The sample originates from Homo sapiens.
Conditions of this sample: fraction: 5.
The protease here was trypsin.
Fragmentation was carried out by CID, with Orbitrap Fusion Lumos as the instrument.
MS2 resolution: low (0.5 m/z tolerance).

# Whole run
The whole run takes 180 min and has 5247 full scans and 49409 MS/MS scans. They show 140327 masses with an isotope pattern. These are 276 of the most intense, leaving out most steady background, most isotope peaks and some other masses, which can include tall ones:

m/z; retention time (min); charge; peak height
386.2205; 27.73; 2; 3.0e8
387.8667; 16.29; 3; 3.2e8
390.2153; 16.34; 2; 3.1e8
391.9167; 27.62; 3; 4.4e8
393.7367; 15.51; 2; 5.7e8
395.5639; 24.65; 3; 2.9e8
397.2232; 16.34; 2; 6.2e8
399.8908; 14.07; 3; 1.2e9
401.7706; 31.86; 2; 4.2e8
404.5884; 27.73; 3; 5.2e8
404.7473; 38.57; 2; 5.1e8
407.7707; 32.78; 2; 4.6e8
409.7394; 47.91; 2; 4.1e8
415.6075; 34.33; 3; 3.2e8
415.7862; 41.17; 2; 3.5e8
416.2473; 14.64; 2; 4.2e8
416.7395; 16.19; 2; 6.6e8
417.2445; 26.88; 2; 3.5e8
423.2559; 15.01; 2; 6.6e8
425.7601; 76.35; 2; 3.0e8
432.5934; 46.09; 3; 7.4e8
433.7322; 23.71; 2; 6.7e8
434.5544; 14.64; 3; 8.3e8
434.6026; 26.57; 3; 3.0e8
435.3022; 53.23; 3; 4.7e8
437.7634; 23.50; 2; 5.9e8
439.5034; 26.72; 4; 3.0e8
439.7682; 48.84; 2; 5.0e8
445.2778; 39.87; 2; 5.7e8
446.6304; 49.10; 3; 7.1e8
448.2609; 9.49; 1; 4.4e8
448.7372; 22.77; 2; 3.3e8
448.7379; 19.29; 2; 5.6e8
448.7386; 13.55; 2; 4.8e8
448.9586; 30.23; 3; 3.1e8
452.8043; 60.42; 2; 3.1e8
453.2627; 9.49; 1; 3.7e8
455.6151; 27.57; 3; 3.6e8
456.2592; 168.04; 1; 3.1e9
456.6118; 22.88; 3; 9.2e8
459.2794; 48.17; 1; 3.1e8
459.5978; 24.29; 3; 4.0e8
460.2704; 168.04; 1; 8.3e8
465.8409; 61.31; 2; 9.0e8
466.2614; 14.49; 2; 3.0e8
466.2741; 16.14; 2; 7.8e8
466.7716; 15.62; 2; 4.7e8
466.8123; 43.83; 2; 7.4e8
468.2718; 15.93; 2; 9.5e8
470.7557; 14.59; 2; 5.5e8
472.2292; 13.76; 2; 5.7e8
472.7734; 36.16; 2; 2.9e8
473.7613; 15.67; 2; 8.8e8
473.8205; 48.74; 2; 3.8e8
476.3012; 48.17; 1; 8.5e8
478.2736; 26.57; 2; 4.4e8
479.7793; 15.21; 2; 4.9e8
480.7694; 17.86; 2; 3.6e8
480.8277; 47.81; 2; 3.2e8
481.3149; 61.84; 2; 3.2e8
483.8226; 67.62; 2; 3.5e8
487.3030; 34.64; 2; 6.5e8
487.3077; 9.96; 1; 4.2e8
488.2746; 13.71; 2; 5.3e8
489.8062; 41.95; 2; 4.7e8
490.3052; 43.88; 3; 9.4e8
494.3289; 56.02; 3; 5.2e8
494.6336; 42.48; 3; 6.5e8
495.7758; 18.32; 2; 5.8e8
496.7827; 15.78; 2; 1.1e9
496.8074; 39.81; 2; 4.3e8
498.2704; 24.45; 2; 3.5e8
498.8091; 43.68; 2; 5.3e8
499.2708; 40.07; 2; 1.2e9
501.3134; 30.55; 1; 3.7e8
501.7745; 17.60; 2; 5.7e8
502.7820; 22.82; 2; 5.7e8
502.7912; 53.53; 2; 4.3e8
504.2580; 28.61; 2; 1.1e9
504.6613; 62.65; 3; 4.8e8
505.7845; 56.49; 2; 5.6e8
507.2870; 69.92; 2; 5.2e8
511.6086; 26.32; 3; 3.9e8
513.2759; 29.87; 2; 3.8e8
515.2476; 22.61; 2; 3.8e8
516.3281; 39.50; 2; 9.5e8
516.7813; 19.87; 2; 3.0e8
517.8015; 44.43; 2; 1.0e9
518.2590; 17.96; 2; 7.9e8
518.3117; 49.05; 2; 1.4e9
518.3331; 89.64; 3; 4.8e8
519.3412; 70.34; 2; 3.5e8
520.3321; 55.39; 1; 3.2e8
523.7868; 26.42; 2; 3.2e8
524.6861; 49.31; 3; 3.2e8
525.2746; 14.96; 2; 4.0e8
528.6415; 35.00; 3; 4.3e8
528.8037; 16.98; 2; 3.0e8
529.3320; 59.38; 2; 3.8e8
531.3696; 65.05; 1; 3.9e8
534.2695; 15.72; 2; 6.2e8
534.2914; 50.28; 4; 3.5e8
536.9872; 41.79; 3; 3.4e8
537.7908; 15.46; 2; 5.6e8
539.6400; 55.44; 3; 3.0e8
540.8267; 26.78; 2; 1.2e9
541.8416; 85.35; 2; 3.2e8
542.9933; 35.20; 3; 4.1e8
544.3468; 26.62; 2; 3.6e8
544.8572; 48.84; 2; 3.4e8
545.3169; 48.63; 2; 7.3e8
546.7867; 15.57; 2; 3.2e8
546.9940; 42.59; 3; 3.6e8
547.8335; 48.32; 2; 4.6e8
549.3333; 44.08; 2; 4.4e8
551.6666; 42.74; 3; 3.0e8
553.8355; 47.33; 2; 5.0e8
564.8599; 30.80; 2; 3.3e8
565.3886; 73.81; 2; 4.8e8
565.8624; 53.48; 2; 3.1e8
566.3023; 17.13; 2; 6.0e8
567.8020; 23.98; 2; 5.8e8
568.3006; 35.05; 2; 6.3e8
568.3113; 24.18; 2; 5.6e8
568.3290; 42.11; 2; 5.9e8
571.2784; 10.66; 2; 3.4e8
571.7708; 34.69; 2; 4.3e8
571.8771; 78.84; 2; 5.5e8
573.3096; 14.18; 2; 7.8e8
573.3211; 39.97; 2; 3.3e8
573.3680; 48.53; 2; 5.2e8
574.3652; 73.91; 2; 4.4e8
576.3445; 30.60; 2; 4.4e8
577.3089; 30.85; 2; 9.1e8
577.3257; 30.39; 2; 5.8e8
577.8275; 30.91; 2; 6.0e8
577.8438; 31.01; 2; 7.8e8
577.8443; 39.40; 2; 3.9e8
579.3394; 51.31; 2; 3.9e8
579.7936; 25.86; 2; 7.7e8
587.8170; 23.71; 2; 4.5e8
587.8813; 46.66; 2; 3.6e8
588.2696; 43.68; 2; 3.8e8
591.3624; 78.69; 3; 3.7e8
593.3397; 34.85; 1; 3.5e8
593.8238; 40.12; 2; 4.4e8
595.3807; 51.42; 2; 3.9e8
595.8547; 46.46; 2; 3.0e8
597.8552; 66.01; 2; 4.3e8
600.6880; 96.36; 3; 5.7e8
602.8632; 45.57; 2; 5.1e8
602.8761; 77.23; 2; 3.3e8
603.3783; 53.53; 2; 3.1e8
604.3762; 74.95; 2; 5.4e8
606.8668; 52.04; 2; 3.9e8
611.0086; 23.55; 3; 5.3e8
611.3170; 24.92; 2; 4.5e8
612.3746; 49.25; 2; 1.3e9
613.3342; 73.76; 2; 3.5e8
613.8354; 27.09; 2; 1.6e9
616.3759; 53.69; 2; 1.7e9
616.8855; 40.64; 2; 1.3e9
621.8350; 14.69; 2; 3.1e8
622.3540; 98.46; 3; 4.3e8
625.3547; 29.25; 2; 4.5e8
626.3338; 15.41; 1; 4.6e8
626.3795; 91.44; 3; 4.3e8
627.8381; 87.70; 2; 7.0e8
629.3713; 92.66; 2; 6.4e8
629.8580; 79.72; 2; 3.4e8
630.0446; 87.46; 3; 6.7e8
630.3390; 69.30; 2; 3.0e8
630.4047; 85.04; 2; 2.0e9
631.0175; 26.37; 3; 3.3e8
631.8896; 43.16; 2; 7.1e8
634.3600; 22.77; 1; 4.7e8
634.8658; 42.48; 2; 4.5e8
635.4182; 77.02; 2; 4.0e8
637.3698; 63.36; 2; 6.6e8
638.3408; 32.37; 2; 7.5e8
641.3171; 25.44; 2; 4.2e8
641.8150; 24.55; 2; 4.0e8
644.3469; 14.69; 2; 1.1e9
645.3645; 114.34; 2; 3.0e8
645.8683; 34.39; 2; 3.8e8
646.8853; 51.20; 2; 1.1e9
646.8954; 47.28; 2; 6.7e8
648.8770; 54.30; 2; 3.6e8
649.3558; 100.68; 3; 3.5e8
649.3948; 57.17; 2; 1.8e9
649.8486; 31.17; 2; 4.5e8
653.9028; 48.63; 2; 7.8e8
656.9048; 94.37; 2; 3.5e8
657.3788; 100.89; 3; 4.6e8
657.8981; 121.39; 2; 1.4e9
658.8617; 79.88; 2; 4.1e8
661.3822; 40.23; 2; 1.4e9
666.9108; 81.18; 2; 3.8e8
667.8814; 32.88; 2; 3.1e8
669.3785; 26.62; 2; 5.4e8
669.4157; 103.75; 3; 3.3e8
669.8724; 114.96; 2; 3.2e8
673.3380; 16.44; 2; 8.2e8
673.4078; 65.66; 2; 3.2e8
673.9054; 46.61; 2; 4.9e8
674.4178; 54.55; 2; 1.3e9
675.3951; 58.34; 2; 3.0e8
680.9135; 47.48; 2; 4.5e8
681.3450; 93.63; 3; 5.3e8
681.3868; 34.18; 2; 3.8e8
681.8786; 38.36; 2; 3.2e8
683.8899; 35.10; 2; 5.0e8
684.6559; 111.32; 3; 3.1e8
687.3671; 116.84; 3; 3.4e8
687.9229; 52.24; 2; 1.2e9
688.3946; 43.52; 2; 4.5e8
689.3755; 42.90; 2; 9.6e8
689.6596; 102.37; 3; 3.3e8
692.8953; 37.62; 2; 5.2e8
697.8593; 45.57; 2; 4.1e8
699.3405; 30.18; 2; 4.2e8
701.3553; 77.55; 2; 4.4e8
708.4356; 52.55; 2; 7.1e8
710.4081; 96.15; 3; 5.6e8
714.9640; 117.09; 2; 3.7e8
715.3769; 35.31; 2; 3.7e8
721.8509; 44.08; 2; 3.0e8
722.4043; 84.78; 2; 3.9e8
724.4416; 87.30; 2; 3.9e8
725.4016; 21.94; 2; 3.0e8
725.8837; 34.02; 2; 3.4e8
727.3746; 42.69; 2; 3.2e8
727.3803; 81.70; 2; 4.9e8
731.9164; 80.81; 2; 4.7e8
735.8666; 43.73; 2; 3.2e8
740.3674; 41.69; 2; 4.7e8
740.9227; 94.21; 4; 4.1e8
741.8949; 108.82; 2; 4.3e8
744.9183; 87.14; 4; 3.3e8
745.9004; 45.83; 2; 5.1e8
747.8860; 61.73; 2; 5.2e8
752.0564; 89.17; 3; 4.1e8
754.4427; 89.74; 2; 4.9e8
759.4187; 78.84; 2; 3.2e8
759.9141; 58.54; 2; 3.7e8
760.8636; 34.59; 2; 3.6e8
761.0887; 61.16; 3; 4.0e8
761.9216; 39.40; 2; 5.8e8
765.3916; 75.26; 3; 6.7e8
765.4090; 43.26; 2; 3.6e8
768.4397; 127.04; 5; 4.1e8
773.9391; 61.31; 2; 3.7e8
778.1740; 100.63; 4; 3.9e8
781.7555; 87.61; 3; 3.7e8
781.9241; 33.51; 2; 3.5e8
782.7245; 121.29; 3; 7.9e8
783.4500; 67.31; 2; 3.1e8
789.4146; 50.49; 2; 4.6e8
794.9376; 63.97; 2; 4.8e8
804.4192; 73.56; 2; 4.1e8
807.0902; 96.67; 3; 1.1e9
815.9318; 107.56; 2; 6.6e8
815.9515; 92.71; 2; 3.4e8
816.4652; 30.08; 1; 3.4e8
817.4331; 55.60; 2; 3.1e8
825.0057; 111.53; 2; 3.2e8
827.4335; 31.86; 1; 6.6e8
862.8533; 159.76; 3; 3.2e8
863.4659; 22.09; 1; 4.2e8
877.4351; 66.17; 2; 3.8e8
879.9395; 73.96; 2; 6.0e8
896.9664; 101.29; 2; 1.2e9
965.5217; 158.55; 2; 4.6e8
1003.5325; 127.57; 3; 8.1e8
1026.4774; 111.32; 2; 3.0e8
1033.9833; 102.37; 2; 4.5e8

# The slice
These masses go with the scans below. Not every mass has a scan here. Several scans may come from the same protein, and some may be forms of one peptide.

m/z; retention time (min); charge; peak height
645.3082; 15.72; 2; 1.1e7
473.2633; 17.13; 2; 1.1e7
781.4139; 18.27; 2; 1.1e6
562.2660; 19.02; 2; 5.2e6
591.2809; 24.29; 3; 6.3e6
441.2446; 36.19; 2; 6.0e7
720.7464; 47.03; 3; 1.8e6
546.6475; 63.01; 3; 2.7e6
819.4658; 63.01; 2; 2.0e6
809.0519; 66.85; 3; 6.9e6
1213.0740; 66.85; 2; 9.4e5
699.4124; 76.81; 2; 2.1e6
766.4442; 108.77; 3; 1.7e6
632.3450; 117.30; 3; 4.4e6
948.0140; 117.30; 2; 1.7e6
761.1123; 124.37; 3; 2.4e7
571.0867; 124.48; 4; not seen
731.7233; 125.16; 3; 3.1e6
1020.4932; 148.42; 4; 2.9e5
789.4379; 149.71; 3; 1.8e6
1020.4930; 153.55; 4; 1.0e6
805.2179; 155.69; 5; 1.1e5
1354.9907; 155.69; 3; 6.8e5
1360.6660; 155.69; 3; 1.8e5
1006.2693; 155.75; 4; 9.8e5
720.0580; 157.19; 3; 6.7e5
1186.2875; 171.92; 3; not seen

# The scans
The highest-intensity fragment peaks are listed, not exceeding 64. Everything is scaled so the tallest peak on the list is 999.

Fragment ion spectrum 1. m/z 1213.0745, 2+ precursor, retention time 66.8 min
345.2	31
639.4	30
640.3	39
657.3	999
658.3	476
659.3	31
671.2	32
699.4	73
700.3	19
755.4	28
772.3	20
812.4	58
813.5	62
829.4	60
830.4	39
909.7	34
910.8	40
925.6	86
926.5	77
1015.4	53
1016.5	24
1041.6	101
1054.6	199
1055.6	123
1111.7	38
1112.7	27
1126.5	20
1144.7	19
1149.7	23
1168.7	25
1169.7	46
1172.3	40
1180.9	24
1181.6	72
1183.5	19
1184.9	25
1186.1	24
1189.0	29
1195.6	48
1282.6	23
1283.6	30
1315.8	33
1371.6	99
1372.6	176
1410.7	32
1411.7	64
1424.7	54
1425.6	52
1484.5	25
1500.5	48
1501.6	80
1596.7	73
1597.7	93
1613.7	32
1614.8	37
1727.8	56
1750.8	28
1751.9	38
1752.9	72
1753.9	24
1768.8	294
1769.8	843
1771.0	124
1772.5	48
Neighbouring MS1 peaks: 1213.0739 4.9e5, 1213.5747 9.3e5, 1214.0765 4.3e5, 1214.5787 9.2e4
Candidates, best first:
1. [TMT6plex]-DPQELLEGGNQGEGDPQAEGR | near certain, 99%
Ion assignments: 345.2 [b1]; 639.4 [y6-H2O]; 640.3 [y6-NH3]; 657.3 [y6]; 658.3 [y6 iso1]; 699.4 [b4]; 700.3 [b4 iso1]; 755.4 [y7-NH3]; 772.3 [y7]; 812.4 [b5]; 829.4 [y8]; 830.4 [y8 iso1]; 925.6 [b6]; 1015.4 [y10]; 1016.5 [y10 iso1]; 1054.6 [b7]; 1055.6 [b7 iso1]; 1111.7 [b8]; 1112.7 [b8 iso1]; 1126.5 [y11-NH3]; 1168.7 [b9]; 1282.6 [b10]; 1371.6 [y14]; 1410.7 [b11]; 1500.5 [y15]; 1613.7 [y16]; 1614.8 [y16 iso1]; 1750.8 [b15-H2O]; 1751.9 [b15-NH3]; 1768.8 [b15]

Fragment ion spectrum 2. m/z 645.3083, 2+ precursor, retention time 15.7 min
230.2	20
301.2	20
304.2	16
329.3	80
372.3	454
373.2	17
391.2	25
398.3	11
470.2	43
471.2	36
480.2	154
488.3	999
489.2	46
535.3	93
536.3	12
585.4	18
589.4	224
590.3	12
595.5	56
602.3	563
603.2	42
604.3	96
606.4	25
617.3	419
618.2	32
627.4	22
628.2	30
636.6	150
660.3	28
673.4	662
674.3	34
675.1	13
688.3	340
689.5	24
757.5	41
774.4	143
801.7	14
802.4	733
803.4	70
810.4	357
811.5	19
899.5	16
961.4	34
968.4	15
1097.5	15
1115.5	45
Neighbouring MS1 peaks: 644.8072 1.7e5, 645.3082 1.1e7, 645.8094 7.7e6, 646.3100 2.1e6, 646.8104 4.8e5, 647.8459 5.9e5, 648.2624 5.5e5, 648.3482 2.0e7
Candidates, best first:
1. [TMT6plex]-VC[Trioxidation]HANPSER | very likely, 90%
Ion assignments: 301.2 [a1]; 304.2 [y2]; 329.3 [b1]; 391.2 [y3]; 470.2 [y4-H2O]; 480.2 [b2]; 488.3 [y4]; 489.2 [y4 iso1]; 589.4 [a3]; 602.3 [y5]; 603.2 [y5 iso1]; 617.3 [b3]; 618.2 [b3 iso1]; 636.6 [p-H2O²⁺]; 660.3 [a4]; 673.4 [y6]; 674.3 [y6 iso1]; 688.3 [b4]; 689.5 [b4 iso1]; 774.4 [a5]; 802.4 [b5]; 803.4 [b5 iso1]; 810.4 [y7]; 811.5 [y7 iso1]; 899.5 [b6]; 961.4 [y8]; 968.4 [b7-H2O]; 1097.5 [b8-H2O]; 1115.5 [b8]

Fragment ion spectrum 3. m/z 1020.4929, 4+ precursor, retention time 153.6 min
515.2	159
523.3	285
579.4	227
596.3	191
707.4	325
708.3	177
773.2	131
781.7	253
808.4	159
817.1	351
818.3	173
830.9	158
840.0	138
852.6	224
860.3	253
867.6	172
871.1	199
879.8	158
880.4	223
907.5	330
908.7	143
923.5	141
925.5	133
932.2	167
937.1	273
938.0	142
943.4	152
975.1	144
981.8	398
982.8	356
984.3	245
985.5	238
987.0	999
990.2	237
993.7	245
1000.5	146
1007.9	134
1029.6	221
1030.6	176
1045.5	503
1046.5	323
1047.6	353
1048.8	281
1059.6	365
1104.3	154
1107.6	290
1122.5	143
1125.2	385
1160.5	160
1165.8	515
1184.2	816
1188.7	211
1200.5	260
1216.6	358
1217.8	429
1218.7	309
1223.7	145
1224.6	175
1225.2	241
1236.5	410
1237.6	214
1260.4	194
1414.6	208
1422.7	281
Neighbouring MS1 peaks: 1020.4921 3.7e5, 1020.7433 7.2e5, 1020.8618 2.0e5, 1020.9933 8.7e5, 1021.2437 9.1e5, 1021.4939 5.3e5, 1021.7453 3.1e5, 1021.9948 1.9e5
Candidates, best first:
1. [TMT6plex]-SMMQSLSQNPDLAAQMMLNNPLFAGNPQLQEQM[Oxidation]R | very likely, 90%
Ion assignments: 523.3 [y8²⁺]; 579.4 [b3 or y4]; 707.4 [b4 or y5]; 817.1 [b13²⁺]; 907.5 [b6]; 937.1 [y16²⁺]; 993.7 [y17²⁺]; 1045.5 [y8]; 1046.5 [y8 iso1]; 1047.6 [b17²⁺]; 1104.3 [b18²⁺]; 1122.5 [b8]; 1188.7 [y20²⁺]; 1216.6 [y10]; 1224.6 [y21²⁺]; 1236.5 [b9]; 1237.6 [b9 iso1]

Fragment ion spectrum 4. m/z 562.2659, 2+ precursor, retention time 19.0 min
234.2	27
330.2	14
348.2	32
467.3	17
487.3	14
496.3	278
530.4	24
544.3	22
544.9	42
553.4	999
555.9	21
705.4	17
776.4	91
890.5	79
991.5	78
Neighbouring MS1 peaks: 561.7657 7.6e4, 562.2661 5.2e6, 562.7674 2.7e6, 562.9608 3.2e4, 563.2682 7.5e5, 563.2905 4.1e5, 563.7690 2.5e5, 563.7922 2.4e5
Candidates, best first:
1. [TMT6plex]-VDC[Carbamidomethyl]TANTN | near certain, 99%
Ion assignments: 234.2 [y2]; 330.2 [y3-H2O]; 348.2 [y3]; 553.4 [p-H2O²⁺]; 705.4 [b4]; 776.4 [b5]; 890.5 [b6]; 991.5 [b7]

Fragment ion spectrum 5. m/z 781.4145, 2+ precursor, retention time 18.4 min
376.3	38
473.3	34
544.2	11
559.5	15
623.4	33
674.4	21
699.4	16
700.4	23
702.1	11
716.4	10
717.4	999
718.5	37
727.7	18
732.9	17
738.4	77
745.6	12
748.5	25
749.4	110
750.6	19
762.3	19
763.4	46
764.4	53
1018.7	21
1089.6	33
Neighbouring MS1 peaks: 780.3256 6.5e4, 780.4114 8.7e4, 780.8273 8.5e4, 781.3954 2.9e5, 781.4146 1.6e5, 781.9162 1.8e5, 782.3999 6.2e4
Candidates, best first:
1. [TMT6plex]-QDAPSQSENK[TMT6plex] | toss-up, 60%
Ion assignments: 376.3 [y1]; 623.4 [b4-H2O]; 700.4 [a5]; 1018.7 [y7]; 1089.6 [y8]

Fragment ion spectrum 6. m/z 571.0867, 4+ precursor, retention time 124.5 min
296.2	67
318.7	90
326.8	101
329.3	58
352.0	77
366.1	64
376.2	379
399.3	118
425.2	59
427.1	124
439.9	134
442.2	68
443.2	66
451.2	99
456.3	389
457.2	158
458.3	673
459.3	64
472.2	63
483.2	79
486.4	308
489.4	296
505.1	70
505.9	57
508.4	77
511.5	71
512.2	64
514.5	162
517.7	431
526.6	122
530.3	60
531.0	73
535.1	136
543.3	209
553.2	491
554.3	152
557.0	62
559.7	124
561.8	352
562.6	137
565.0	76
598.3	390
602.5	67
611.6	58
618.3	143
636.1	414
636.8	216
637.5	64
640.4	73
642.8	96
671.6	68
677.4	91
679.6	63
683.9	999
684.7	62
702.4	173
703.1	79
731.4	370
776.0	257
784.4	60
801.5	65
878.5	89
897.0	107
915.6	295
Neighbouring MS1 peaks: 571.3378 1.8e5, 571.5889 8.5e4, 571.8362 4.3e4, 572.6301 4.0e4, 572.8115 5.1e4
Candidates, best first:
1. [TMT6plex]-AMEGIFMK[TMT6plex]PSELLK[TMT6plex] | near certain, 99%
Ion assignments: 376.2 [y1]; 439.9 [b6²⁺]; 458.3 [y6²⁺]; 489.4 [y2]; 517.7 [y9³⁺]; 543.3 [b3-H2O]; 602.5 [y3]; 618.3 [b4]; 636.8 [y7²⁺]; 683.9 [b8²⁺]; 702.4 [y8²⁺]; 731.4 [b5]; 776.0 [b10²⁺ or y9²⁺]; 801.5 [y5-NH3]; 878.5 [b6]; 897.0 [b12²⁺]; 915.6 [y6]

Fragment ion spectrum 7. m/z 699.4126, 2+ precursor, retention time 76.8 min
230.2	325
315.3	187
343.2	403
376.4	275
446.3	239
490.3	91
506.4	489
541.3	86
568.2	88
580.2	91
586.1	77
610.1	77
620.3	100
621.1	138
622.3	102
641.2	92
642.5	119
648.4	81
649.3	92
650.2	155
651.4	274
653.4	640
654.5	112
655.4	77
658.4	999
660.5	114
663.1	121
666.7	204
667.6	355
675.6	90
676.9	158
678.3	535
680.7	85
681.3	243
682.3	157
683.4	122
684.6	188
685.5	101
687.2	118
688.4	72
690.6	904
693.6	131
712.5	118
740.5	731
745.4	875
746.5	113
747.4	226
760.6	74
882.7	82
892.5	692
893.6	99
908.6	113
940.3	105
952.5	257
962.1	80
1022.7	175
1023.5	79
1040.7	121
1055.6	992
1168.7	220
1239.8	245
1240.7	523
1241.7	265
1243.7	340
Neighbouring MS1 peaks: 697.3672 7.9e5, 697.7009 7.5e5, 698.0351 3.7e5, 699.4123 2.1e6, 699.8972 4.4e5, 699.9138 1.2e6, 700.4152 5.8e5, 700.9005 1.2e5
Candidates, best first:
1. [TMT6plex]-IYFSPANK[TMT6plex] | near certain, 99%
Ion assignments: 315.3 [a1]; 343.2 [b1]; 376.4 [y1]; 490.3 [y2]; 506.4 [b2]; 653.4 [b3]; 654.5 [b3 iso1]; 658.4 [y4]; 690.6 [p-H2O²⁺]; 740.5 [b4]; 745.4 [y5]; 746.5 [y5 iso1]; 892.5 [y6]; 893.6 [y6 iso1]; 908.6 [b6]; 1022.7 [b7]; 1023.5 [b7 iso1]; 1055.6 [y7]

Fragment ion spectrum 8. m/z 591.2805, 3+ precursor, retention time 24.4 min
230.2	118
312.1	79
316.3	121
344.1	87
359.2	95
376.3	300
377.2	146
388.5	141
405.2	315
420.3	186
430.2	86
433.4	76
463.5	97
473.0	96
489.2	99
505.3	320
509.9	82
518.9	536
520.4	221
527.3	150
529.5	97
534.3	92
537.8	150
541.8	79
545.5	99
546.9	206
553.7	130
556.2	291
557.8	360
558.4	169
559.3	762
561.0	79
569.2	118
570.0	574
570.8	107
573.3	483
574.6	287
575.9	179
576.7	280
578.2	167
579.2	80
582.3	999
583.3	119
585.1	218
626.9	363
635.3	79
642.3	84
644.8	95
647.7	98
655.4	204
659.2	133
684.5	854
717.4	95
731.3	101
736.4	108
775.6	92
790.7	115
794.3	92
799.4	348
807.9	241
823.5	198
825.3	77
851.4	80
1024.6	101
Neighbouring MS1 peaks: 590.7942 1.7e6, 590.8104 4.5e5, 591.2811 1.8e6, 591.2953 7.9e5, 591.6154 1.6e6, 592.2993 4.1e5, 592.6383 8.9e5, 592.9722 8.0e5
Candidates, best first:
1. [TMT6plex]-TGTFREDTDDTER | near certain, 99%
Ion assignments: 405.2 [y3]; 489.2 [b3]; 509.9 [b7-H2O²⁺]; 518.9 [b7²⁺]; 520.4 [y4]; 569.2 [b8²⁺ or y9²⁺]; 626.9 [b9²⁺]; 635.3 [y5]; 642.3 [y10²⁺]; 684.5 [b10²⁺]; 736.4 [y6]; 799.4 [b12²⁺]; 851.4 [y7]

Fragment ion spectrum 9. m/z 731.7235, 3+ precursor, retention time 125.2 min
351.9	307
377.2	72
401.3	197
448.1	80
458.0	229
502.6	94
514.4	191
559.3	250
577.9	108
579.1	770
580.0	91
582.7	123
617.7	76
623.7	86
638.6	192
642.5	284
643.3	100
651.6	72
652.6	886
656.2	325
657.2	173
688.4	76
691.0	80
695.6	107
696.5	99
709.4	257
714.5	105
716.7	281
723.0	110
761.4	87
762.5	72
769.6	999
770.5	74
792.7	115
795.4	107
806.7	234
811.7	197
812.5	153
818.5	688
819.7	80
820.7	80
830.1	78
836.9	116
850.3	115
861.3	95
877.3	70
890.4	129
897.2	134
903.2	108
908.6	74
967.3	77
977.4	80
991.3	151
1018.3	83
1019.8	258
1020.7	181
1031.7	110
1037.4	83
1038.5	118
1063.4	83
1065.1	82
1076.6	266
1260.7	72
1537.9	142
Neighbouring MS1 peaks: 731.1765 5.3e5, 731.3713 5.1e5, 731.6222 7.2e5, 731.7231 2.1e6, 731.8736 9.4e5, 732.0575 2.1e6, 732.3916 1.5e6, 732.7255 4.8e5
Candidates, best first:
1. [TMT6plex]-K[TMT6plex]DVLIEFYAPWC[Carbamidomethyl]GH | near certain, 99%
Ion assignments: 351.9 [b2²⁺]; 401.3 [b3²⁺]; 458.0 [b4²⁺]; 514.4 [b5²⁺]; 559.3 [y4]; 579.1 [b6²⁺]; 652.6 [b7²⁺]; 656.2 [y5]; 657.2 [y5 iso1]; 769.6 [b9²⁺]; 818.5 [b10²⁺]; 890.4 [y7]; 991.3 [b12²⁺]; 1019.8 [b13²⁺]; 1037.4 [y8]; 1537.9 [b9]

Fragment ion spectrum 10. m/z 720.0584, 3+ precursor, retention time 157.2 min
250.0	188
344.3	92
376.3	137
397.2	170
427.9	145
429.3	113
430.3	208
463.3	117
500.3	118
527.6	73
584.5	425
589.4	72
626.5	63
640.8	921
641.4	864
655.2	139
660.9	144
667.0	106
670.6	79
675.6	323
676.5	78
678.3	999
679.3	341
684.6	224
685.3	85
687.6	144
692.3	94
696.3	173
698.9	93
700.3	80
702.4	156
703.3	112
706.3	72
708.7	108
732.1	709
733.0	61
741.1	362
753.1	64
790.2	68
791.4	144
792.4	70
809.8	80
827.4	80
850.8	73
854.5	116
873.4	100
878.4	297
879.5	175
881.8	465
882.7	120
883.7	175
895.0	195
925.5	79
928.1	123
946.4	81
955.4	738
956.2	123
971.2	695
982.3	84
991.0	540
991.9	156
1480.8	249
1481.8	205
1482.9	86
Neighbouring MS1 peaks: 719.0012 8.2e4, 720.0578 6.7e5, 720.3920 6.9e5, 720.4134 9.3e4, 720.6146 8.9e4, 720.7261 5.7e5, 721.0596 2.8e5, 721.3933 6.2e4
Candidates, best first:
1. [TMT6plex]-SLPPVMAQNLSIPLAFAC[Carbamidomethyl] | very likely, 90%
Ion assignments: 250.0 [y2]; 397.2 [y3]; 430.3 [b2]; 463.3 [b7²⁺]; 584.5 [b9²⁺]; 640.8 [b10²⁺]; 675.6 [b11-H2O²⁺]; 678.3 [y6]; 679.3 [y6 iso1]; 684.6 [b11²⁺]; 732.1 [b12-H2O²⁺]; 741.1 [b12²⁺]; 791.4 [y7]; 792.4 [y7 iso1]; 854.5 [b6]; 878.4 [y8]; 879.5 [y8 iso1]; 881.8 [b15²⁺]; 925.5 [b7]; 955.4 [b16²⁺]; 991.0 [b17²⁺]; 1480.8 [b12]; 1481.8 [b12 iso1]

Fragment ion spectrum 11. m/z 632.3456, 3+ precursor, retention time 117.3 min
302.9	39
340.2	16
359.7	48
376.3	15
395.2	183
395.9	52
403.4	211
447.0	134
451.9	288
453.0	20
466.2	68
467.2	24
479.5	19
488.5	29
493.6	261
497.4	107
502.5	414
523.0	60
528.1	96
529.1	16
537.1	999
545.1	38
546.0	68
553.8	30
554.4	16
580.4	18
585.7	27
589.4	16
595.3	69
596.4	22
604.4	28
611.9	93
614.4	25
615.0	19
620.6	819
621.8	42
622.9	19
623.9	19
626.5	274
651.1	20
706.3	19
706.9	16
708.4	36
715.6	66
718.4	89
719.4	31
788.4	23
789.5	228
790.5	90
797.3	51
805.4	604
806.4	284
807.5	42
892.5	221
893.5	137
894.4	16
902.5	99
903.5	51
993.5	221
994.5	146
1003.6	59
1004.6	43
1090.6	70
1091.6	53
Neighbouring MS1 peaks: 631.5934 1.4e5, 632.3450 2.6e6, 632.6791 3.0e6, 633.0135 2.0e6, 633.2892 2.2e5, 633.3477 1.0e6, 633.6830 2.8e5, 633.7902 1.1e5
Candidates, best first:
1. [TMT6plex]-NFLNALTSPIEYQR | near certain, 99%
Ion assignments: 395.2 [b5²⁺]; 403.4 [y6²⁺]; 447.0 [y7²⁺]; 451.9 [b6²⁺]; 466.2 [y3]; 467.2 [y3 iso1]; 493.6 [b7-H2O²⁺]; 497.4 [y8²⁺]; 502.5 [b7²⁺]; 537.1 [b8-H2O²⁺]; 553.8 [y9²⁺]; 595.3 [y4]; 596.4 [y4 iso1]; 604.4 [b3]; 626.5 [p-H2O³⁺]; 651.1 [b10²⁺]; 708.4 [y5]; 715.6 [b11²⁺]; 718.4 [b4]; 719.4 [b4 iso1]; 789.5 [b5]; 790.5 [b5 iso1]; 805.4 [y6]; 806.4 [y6 iso1]; 892.5 [y7]; 893.5 [y7 iso1]; 902.5 [b6]; 903.5 [b6 iso1]; 993.5 [y8]; 994.5 [y8 iso1]; 1003.6 [b7]; 1004.6 [b7 iso1]; 1090.6 [b8]; 1091.6 [b8 iso1]

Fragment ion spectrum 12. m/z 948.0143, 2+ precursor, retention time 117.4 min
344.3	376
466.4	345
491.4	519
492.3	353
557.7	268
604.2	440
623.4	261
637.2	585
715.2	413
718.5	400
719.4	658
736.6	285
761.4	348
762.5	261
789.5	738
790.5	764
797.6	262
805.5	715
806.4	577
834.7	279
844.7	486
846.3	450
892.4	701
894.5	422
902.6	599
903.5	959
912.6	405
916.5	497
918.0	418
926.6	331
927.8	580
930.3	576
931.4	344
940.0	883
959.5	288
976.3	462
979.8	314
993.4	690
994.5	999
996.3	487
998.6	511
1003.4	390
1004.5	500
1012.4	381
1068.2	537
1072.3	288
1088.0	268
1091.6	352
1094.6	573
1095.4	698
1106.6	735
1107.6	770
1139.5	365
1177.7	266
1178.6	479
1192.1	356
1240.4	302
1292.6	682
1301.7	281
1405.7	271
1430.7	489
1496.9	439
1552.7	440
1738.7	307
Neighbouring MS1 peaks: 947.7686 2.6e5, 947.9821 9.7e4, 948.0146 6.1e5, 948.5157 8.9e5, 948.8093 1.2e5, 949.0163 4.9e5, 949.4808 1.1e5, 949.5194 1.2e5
Same neutral mass as scan 11, at another charge and at about the same time. Recurring here: scan 11's b3, b4, b5, b6, y3, y6, y7 and y8.
Candidates, best first:
1. [TMT6plex]-NFLNALTSPIEYQR | near certain, 99%
Ion assignments: 344.3 [b1]; 466.4 [y3]; 491.4 [b2]; 604.2 [b3]; 718.5 [b4]; 789.5 [b5]; 805.5 [y6]; 892.4 [y7]; 902.6 [b6]; 993.4 [y8]; 1106.6 [y9]; 1177.7 [y10]

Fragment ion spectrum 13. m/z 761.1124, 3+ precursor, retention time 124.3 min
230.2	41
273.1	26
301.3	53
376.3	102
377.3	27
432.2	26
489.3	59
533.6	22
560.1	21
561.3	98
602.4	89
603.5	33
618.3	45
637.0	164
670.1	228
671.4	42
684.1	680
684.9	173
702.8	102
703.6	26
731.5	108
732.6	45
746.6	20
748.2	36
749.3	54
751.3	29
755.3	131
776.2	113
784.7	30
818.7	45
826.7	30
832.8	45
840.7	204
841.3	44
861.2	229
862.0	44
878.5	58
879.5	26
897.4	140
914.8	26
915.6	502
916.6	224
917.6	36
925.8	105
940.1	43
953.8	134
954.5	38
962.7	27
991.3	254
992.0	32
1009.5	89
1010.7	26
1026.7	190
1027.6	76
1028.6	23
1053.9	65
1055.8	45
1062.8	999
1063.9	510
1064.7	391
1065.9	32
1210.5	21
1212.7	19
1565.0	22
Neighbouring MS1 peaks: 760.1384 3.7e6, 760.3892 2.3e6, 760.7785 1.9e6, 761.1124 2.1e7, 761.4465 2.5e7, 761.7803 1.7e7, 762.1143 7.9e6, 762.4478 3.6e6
Same neutral mass as scan 6, in a different charge state and at about the same time. The peaks in common include scan 6's b6, b8²⁺, y1, y2, y3, y6, y7²⁺ and y8²⁺.
Candidates, best first:
1. [TMT6plex]-AMEGIFMK[TMT6plex]PSELLK[TMT6plex] | near certain, 99%
Ion assignments: 301.3 [b1]; 376.3 [y1]; 377.3 [y1 iso1]; 432.2 [b2]; 489.3 [y2]; 561.3 [b3]; 602.4 [y3]; 603.5 [y3 iso1]; 618.3 [b4]; 637.0 [y7²⁺]; 684.1 [b8²⁺]; 702.8 [y8²⁺]; 731.5 [y4]; 755.3 [p-H2O³⁺]; 776.2 [y9²⁺ or b10²⁺]; 840.7 [b11²⁺]; 861.2 [y11²⁺]; 878.5 [b6]; 879.5 [b6 iso1]; 897.4 [b12²⁺ or y6-H2O]; 915.6 [y6]; 916.6 [y6 iso1]; 925.8 [y12²⁺]; 953.8 [b13²⁺]; 991.3 [y13²⁺]; 1009.5 [b7]; 1010.7 [b7 iso1]

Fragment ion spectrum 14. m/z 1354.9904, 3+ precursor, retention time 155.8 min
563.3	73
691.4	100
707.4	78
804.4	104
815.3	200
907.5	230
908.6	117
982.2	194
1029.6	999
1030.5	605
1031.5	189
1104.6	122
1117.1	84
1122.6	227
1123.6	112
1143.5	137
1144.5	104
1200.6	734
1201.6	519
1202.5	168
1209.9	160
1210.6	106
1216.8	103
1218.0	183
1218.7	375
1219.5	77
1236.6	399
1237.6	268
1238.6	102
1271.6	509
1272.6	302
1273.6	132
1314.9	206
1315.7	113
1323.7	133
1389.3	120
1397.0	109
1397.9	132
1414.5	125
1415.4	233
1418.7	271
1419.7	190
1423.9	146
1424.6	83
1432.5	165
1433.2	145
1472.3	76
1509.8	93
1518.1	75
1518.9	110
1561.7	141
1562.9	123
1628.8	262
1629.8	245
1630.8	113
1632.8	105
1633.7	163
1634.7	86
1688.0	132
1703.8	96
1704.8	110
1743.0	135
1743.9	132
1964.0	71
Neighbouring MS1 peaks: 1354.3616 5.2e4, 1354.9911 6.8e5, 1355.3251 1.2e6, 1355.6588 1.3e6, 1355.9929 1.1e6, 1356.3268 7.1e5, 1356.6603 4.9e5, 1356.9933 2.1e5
Against scan 3, the neutral mass is about 15.99 Da lighter. Shared peaks include scan 3's b6, b8 and b9. Moved by the same mass: that scan's y8 to 1029.6, y10 to 1200.6.
Candidates, best first:
1. [TMT6plex]-SMMQSLSQNPDLAAQMMLNNPLFAGNPQLQEQMR | near certain, 99%
Ion assignments: 563.3 [y4]; 691.4 [y5]; 707.4 [b4]; 804.4 [y6]; 907.5 [b6]; 908.6 [b6 iso1]; 1029.6 [y8]; 1030.5 [y8 iso1]; 1122.6 [b8]; 1123.6 [b8 iso1]; 1143.5 [y9]; 1144.5 [y9 iso1]; 1200.6 [y10]; 1201.6 [y10 iso1]; 1218.0 [b20²⁺]; 1236.6 [b9]; 1237.6 [b9 iso1]; 1271.6 [y11]; 1272.6 [y11 iso1]; 1397.0 [b23²⁺]; 1414.5 [y25²⁺]; 1418.7 [y12]; 1419.7 [y12 iso1]; 1432.5 [b24²⁺]; 1518.1 [b26²⁺]; 1561.7 [b12]; 1562.9 [b12 iso1]; 1628.8 [y14]; 1629.8 [y14 iso1]; 1632.8 [b13]; 1703.8 [b14]; 1704.8 [b14 iso1]; 1743.0 [y15 or y31²⁺]

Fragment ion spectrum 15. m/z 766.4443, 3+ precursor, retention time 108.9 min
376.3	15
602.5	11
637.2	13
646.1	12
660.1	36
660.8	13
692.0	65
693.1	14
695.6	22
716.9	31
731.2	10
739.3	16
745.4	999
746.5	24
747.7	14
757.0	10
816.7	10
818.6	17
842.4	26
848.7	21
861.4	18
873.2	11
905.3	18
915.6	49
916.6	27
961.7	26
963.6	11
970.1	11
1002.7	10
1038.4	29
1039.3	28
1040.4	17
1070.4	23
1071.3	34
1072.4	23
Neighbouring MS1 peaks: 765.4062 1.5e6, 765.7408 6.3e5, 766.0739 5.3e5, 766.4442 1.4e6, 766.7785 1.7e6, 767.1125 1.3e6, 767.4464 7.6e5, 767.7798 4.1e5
Compared with scan 13, the neutral mass is about 16.00 Da heavier. The peaks in common include scan 13's y6. Moved by the same mass, divided by the ion's charge: scan 13's b8²⁺ to 692.0, b11²⁺ to 848.7, b13²⁺ to 961.7.
Candidates, best first:
1. [TMT6plex]-AM[Oxidation]EGIFMK[TMT6plex]PSELLK[TMT6plex] | likely, 70%
2. [TMT6plex]-AMEGIFM[Oxidation]K[TMT6plex]PSELLK[TMT6plex] | long shot, 20%
Same sequence; the site is what is uncertain.
Ion assignments (best match): 692.0 [b8²⁺]; 848.7 [b11²⁺]; 915.6 [y6]; 916.6 [y6 iso1]; 961.7 [b13²⁺]

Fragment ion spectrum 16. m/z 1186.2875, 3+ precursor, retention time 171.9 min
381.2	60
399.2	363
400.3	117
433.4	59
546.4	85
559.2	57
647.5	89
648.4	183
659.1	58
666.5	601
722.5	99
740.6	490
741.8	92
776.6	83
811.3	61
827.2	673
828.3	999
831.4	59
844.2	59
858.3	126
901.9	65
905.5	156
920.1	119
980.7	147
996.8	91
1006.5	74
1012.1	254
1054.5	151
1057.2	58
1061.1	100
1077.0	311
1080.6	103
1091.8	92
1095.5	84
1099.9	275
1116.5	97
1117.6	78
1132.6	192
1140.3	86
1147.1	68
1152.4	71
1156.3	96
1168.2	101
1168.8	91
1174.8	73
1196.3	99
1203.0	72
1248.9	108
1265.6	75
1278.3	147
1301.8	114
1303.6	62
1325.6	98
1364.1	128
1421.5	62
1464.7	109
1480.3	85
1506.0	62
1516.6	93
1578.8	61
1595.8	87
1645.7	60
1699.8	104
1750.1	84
Candidates, best first: unassigned

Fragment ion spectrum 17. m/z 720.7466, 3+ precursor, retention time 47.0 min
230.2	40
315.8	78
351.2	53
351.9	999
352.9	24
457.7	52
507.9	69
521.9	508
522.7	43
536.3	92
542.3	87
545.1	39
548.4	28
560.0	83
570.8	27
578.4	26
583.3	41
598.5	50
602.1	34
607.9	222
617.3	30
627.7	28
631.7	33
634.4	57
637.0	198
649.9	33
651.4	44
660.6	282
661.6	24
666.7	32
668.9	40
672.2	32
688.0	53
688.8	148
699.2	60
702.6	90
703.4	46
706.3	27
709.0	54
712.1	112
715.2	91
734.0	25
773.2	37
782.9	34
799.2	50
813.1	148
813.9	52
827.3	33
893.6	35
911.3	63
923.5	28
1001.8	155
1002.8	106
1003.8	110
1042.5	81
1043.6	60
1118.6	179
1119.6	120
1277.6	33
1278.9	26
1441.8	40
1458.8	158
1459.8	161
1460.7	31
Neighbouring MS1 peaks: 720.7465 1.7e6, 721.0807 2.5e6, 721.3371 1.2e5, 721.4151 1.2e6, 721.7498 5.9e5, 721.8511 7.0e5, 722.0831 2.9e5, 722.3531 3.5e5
Candidates, best first:
1. [TMT6plex]-K[TMT6plex]DPNEPQK[TMT6plex]PVSAY | near certain, 99%
Ion assignments: 351.9 [b2²⁺]; 521.9 [b5²⁺]; 536.3 [y5]; 542.3 [b8³⁺]; 560.0 [y8²⁺]; 607.9 [b10³⁺]; 634.4 [b7²⁺]; 637.0 [b11³⁺]; 660.6 [b12³⁺]; 702.6 [b2]; 703.4 [b2 iso1]; 715.2 [p-H2O³⁺]; 813.1 [b8²⁺]; 893.6 [y6]; 911.3 [b10²⁺]; 1042.5 [b5]; 1043.6 [b5 iso1]; 1118.6 [y8]; 1119.6 [y8 iso1]; 1441.8 [y11-NH3]; 1458.8 [y11]; 1459.8 [y11 iso1]

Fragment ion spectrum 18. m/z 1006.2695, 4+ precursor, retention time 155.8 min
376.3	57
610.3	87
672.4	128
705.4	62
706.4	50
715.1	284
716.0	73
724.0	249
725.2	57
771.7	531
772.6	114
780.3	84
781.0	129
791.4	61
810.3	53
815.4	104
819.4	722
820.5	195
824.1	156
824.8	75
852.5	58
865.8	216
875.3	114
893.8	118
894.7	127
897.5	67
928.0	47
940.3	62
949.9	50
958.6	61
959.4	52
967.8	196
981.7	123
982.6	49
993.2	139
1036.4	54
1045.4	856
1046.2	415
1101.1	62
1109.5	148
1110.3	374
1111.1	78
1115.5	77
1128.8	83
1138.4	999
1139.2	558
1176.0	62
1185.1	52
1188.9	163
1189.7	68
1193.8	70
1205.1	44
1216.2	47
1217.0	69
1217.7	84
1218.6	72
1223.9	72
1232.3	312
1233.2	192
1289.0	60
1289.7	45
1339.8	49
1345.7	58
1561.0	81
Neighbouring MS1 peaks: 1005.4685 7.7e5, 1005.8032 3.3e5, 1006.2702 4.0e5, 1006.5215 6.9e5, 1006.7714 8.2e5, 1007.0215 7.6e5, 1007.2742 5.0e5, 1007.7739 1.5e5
Candidates, best first:
1. [TMT6plex]-SELLFPSDVQTLSTGEPLELPELGC[Carbamidomethyl]VEM[Oxidation]TDLK[TMT6plex] | near certain, 99%
Ion assignments: 376.3 [y1]; 672.4 [b4]; 705.4 [y4]; 724.0 [b11²⁺]; 819.4 [b5]; 820.5 [b5 iso1]; 824.1 [b13²⁺]; 852.5 [y5]; 875.3 [y13²⁺]; 958.6 [b16-H2O²⁺]; 967.8 [b16²⁺]; 981.7 [y6]; 982.6 [y6 iso1]; 1045.4 [y16²⁺]; 1109.5 [y17²⁺]; 1138.4 [y18²⁺]; 1188.9 [y19²⁺]; 1193.8 [b20²⁺]; 1217.7 [b9]; 1218.6 [b9 iso1]; 1232.3 [y20²⁺]; 1289.0 [y21²⁺]; 1345.7 [b10]

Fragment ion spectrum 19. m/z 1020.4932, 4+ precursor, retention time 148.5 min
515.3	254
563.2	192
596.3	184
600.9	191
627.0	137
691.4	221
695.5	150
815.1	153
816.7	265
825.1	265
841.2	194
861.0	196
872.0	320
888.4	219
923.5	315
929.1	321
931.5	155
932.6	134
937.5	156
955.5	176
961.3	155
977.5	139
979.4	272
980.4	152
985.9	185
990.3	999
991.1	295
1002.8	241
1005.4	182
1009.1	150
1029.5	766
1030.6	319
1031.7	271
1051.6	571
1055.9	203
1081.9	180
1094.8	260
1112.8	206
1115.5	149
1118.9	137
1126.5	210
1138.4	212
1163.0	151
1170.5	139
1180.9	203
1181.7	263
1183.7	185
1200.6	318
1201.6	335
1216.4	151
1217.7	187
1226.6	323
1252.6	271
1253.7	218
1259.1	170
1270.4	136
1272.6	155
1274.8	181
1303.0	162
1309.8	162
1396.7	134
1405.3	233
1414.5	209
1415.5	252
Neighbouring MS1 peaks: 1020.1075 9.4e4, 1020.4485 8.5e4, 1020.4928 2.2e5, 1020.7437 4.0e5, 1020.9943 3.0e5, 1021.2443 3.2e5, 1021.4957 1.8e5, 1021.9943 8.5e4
Candidates, best first:
1. [TMT6plex]-SMM[Oxidation]QSLSQNPDLAAQMMLNNPLFAGNPQLQEQMR | toss-up, 45%
2. [TMT6plex]-SM[Oxidation]MQSLSQNPDLAAQMMLNNPLFAGNPQLQEQMR | toss-up, 40%
Same sequence; the site is what is uncertain.
Ion assignments (best match): 515.3 [y8²⁺]; 563.2 [y4]; 600.9 [y10²⁺]; 691.4 [y5]; 815.1 [y14²⁺]; 872.0 [y15²⁺]; 923.5 [b6]; 929.1 [y16²⁺]; 1029.5 [y8]; 1030.6 [y8 iso1]; 1126.5 [y9-NH3]; 1180.9 [y20²⁺]; 1200.6 [y10]; 1216.4 [y21²⁺]; 1252.6 [b9]; 1253.7 [b9 iso1]; 1274.8 [b21²⁺]; 1414.5 [y25²⁺]

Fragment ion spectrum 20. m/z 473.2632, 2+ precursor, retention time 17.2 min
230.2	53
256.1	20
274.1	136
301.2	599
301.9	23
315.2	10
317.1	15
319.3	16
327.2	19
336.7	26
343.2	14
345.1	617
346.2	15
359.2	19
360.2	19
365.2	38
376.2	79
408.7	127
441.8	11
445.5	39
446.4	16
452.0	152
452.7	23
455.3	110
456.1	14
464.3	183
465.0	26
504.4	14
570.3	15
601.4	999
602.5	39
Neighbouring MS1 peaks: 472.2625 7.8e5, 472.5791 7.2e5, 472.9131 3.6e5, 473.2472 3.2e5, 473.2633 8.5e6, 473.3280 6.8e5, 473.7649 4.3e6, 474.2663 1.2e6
Candidates, best first:
1. [Acetyl]-SSGAPQK[TMT6plex] | near certain, 99%
Ion assignments: 256.1 [b3-H2O]; 274.1 [b3]; 336.7 [y4²⁺]; 345.1 [b4]; 365.2 [y5²⁺]; 376.2 [y1]; 408.7 [y6²⁺]; 464.3 [p-H2O²⁺]; 601.4 [y3]; 602.5 [y3 iso1]

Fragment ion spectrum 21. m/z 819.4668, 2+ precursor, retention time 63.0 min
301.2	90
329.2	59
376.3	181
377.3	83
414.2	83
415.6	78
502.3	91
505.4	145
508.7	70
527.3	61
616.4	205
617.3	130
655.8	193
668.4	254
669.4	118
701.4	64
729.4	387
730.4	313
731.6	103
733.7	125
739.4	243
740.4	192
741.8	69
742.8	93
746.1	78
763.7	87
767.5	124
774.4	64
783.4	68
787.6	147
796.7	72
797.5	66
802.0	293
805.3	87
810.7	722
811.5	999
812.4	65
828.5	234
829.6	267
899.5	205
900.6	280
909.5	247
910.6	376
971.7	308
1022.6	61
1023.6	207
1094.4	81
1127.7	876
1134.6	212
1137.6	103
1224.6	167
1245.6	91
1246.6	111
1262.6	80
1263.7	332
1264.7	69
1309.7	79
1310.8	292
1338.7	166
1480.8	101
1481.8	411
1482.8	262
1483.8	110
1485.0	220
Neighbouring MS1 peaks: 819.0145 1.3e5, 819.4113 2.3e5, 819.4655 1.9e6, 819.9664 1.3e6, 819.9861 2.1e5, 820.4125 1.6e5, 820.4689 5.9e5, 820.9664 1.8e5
Candidates, best first:
1. [TMT6plex]-ANSNLVAAYEK[TMT6plex] | near certain, 99%
Ion assignments: 301.2 [b1]; 376.3 [y1]; 502.3 [b3]; 505.4 [y2]; 616.4 [b4]; 668.4 [y3]; 669.4 [y3 iso1]; 701.4 [a5]; 729.4 [b5]; 739.4 [y4]; 810.7 [p-H2O²⁺]; 828.5 [b6]; 899.5 [b7]; 909.5 [y6]; 1022.6 [y7]; 1245.6 [b10-NH3]; 1262.6 [b10]

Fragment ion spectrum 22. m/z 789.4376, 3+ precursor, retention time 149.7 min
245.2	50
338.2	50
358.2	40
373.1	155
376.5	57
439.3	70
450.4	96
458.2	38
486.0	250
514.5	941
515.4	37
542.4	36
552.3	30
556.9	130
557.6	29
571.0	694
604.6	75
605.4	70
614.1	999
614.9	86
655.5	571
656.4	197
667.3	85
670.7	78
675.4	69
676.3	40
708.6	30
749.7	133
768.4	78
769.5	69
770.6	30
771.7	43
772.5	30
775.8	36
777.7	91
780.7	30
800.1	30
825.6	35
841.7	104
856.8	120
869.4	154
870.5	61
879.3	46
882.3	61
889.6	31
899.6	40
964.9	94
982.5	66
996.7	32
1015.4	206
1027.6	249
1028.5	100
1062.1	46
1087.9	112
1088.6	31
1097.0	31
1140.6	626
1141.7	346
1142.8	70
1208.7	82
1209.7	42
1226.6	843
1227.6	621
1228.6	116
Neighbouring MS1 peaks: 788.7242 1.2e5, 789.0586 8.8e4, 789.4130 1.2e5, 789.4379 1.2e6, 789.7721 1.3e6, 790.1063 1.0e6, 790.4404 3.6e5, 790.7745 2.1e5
Candidates, best first:
1. [TMT6plex]-IAAGLPM[Oxidation]AGIPFLTTDLTYR | near certain, 99%
Ion assignments: 338.2 [y2]; 439.3 [y3]; 450.4 [b7²⁺]; 486.0 [b8²⁺]; 514.5 [b9²⁺]; 542.4 [b4]; 552.3 [y4]; 571.0 [b10²⁺]; 614.1 [y10²⁺]; 655.5 [b5]; 656.4 [b5 iso1]; 667.3 [y5]; 749.7 [b13²⁺]; 768.4 [y6]; 800.1 [b14²⁺]; 841.7 [b15-H2O²⁺]; 856.8 [y15²⁺]; 869.4 [y7]; 870.5 [y7 iso1]; 899.6 [b7]; 964.9 [b17²⁺]; 982.5 [y8]; 1015.4 [b18²⁺]; 1027.6 [b9]; 1028.5 [b9 iso1]; 1087.9 [b19-H2O²⁺]; 1140.6 [b10]; 1141.7 [b10 iso1]; 1208.7 [y10-H2O]; 1209.7 [y10-H2O iso1]; 1226.6 [y10]; 1227.6 [y10 iso1]

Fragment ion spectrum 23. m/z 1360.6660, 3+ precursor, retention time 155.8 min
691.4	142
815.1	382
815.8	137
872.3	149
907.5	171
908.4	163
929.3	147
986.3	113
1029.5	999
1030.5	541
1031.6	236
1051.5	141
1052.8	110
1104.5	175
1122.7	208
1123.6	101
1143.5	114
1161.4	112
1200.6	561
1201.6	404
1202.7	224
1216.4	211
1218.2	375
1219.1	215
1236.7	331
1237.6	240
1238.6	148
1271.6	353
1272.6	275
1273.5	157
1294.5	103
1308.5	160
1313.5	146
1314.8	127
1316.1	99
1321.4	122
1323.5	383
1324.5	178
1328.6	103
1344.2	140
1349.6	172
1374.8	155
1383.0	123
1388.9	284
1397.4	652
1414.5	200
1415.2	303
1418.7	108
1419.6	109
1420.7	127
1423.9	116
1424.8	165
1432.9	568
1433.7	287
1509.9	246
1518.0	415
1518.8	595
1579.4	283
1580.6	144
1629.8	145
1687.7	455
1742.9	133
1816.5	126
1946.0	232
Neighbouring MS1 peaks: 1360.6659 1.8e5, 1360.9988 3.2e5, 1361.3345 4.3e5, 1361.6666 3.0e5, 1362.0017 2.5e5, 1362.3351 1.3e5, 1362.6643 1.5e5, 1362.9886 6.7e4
Candidates, best first:
1. [TMT6plex]-SMMQSLSQNPDLAAQMM[Oxidation]LNNPLFAGNPQLQEQMR with an M+1 precursor | long shot, 30%
2. [TMT6plex]-SMMQSLSQNPDLAAQM[Oxidation]MLNNPLFAGNPQLQEQMR with an M+1 precursor | long shot, 30%
3. [TMT6plex]-SMMQSLSQNPDLAAQMMLNSPLFTANPQLQEQMR | long shot, 15%
Ion assignments (best match): 691.4 [y5]; 815.1 [y14²⁺]; 907.5 [b6]; 1029.5 [y8]; 1030.5 [y8 iso1]; 1104.5 [b8-H2O]; 1122.7 [b8]; 1123.6 [b8 iso1]; 1143.5 [y9]; 1200.6 [y10]; 1201.6 [y10 iso1]; 1236.7 [b9]; 1237.6 [b9 iso1]; 1271.6 [y11]; 1272.6 [y11 iso1]; 1316.1 [y23²⁺]; 1418.7 [y12]; 1419.6 [y12 iso1]; 1420.7 [a11]; 1742.9 [y15]; 1816.5 [y32²⁺]

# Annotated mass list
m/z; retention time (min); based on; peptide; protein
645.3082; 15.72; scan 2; [TMT6plex]-VC[Trioxidation]HANPSER; COPB1
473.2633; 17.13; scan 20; [Acetyl]-SSGAPQK[TMT6plex]; PPM1F
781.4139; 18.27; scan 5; [TMT6plex]-QDAPSQSENK[TMT6plex] (uncertain); NCAPH, if the peptide is right
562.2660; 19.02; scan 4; [TMT6plex]-VDC[Carbamidomethyl]TANTN; PDIA3
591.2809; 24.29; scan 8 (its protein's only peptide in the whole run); [TMT6plex]-TGTFREDTDDTER; USP8 (rests on one peptide)
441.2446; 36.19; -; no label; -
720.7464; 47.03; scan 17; [TMT6plex]-K[TMT6plex]DPNEPQK[TMT6plex]PVSAY; TOX4 (or a close relative)
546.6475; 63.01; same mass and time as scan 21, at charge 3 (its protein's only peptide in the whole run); [TMT6plex]-ANSNLVAAYEK[TMT6plex]; MCC (rests on one peptide)
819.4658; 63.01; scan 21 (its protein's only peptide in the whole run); [TMT6plex]-ANSNLVAAYEK[TMT6plex]; MCC (rests on one peptide)
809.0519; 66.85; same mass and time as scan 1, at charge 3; [TMT6plex]-DPQELLEGGNQGEGDPQAEGR; PPM1F
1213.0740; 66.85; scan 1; [TMT6plex]-DPQELLEGGNQGEGDPQAEGR; PPM1F
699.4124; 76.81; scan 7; [TMT6plex]-IYFSPANK[TMT6plex]; PDIA3
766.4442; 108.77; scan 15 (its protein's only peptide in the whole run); [TMT6plex]-AM[Oxidation]EGIFMK[TMT6plex]PSELLK[TMT6plex] (site uncertain); SDF2 (rests on one peptide)
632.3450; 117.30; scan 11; [TMT6plex]-NFLNALTSPIEYQR; TRIO
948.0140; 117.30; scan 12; [TMT6plex]-NFLNALTSPIEYQR; TRIO
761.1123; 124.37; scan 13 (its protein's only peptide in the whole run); [TMT6plex]-AMEGIFMK[TMT6plex]PSELLK[TMT6plex]; SDF2 (rests on one peptide)
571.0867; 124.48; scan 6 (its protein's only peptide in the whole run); [TMT6plex]-AMEGIFMK[TMT6plex]PSELLK[TMT6plex]; SDF2 (rests on one peptide)
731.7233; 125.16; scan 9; [TMT6plex]-K[TMT6plex]DVLIEFYAPWC[Carbamidomethyl]GH; PDIA3 (or a close relative)
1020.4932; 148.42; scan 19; [TMT6plex]-SMM[Oxidation]QSLSQNPDLAAQMMLNNPLFAGNPQLQEQMR (site uncertain); UBQLN1
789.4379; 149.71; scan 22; [TMT6plex]-IAAGLPM[Oxidation]AGIPFLTTDLTYR; TMEM126A
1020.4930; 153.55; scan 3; [TMT6plex]-SMMQSLSQNPDLAAQMMLNNPLFAGNPQLQEQM[Oxidation]R; UBQLN1
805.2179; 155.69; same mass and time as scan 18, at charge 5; [TMT6plex]-SELLFPSDVQTLSTGEPLELPELGC[Carbamidomethyl]VEM[Oxidation]TDLK[TMT6plex]; NCAPH
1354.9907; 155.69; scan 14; [TMT6plex]-SMMQSLSQNPDLAAQMMLNNPLFAGNPQLQEQMR; UBQLN1
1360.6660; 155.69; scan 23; [TMT6plex]-SMMQSLSQNPDLAAQMM[Oxidation]LNNPLFAGNPQLQEQMR with an M+1 precursor (only a guess); UBQLN1, if the peptide is right
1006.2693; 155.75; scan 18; [TMT6plex]-SELLFPSDVQTLSTGEPLELPELGC[Carbamidomethyl]VEM[Oxidation]TDLK[TMT6plex]; NCAPH
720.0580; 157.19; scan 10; [TMT6plex]-SLPPVMAQNLSIPLAFAC[Carbamidomethyl]; NCAPH
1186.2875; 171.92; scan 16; no label; -

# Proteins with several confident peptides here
- Scans 1 and 20: 2 peptides of Protein phosphatase 1F (PPM1F, P49593). These scans cover residues 2-8 and 415-435 of its 454 residues.
- Scans 4, 7 and 9: 3 peptides of Protein disulfide-isomerase A3 (PDIA3, P30101). These scans cover residues 83-90, 395-408 and 453-460 of its 505 residues. 1 of the peptides could also come from a close relative.
- Scans 10 and 18: 2 peptides of Condensin complex subunit 2 (NCAPH, Q15003). These scans cover residues 272-303 and 697-714 of its 741 residues. Scan 5 may belong here too.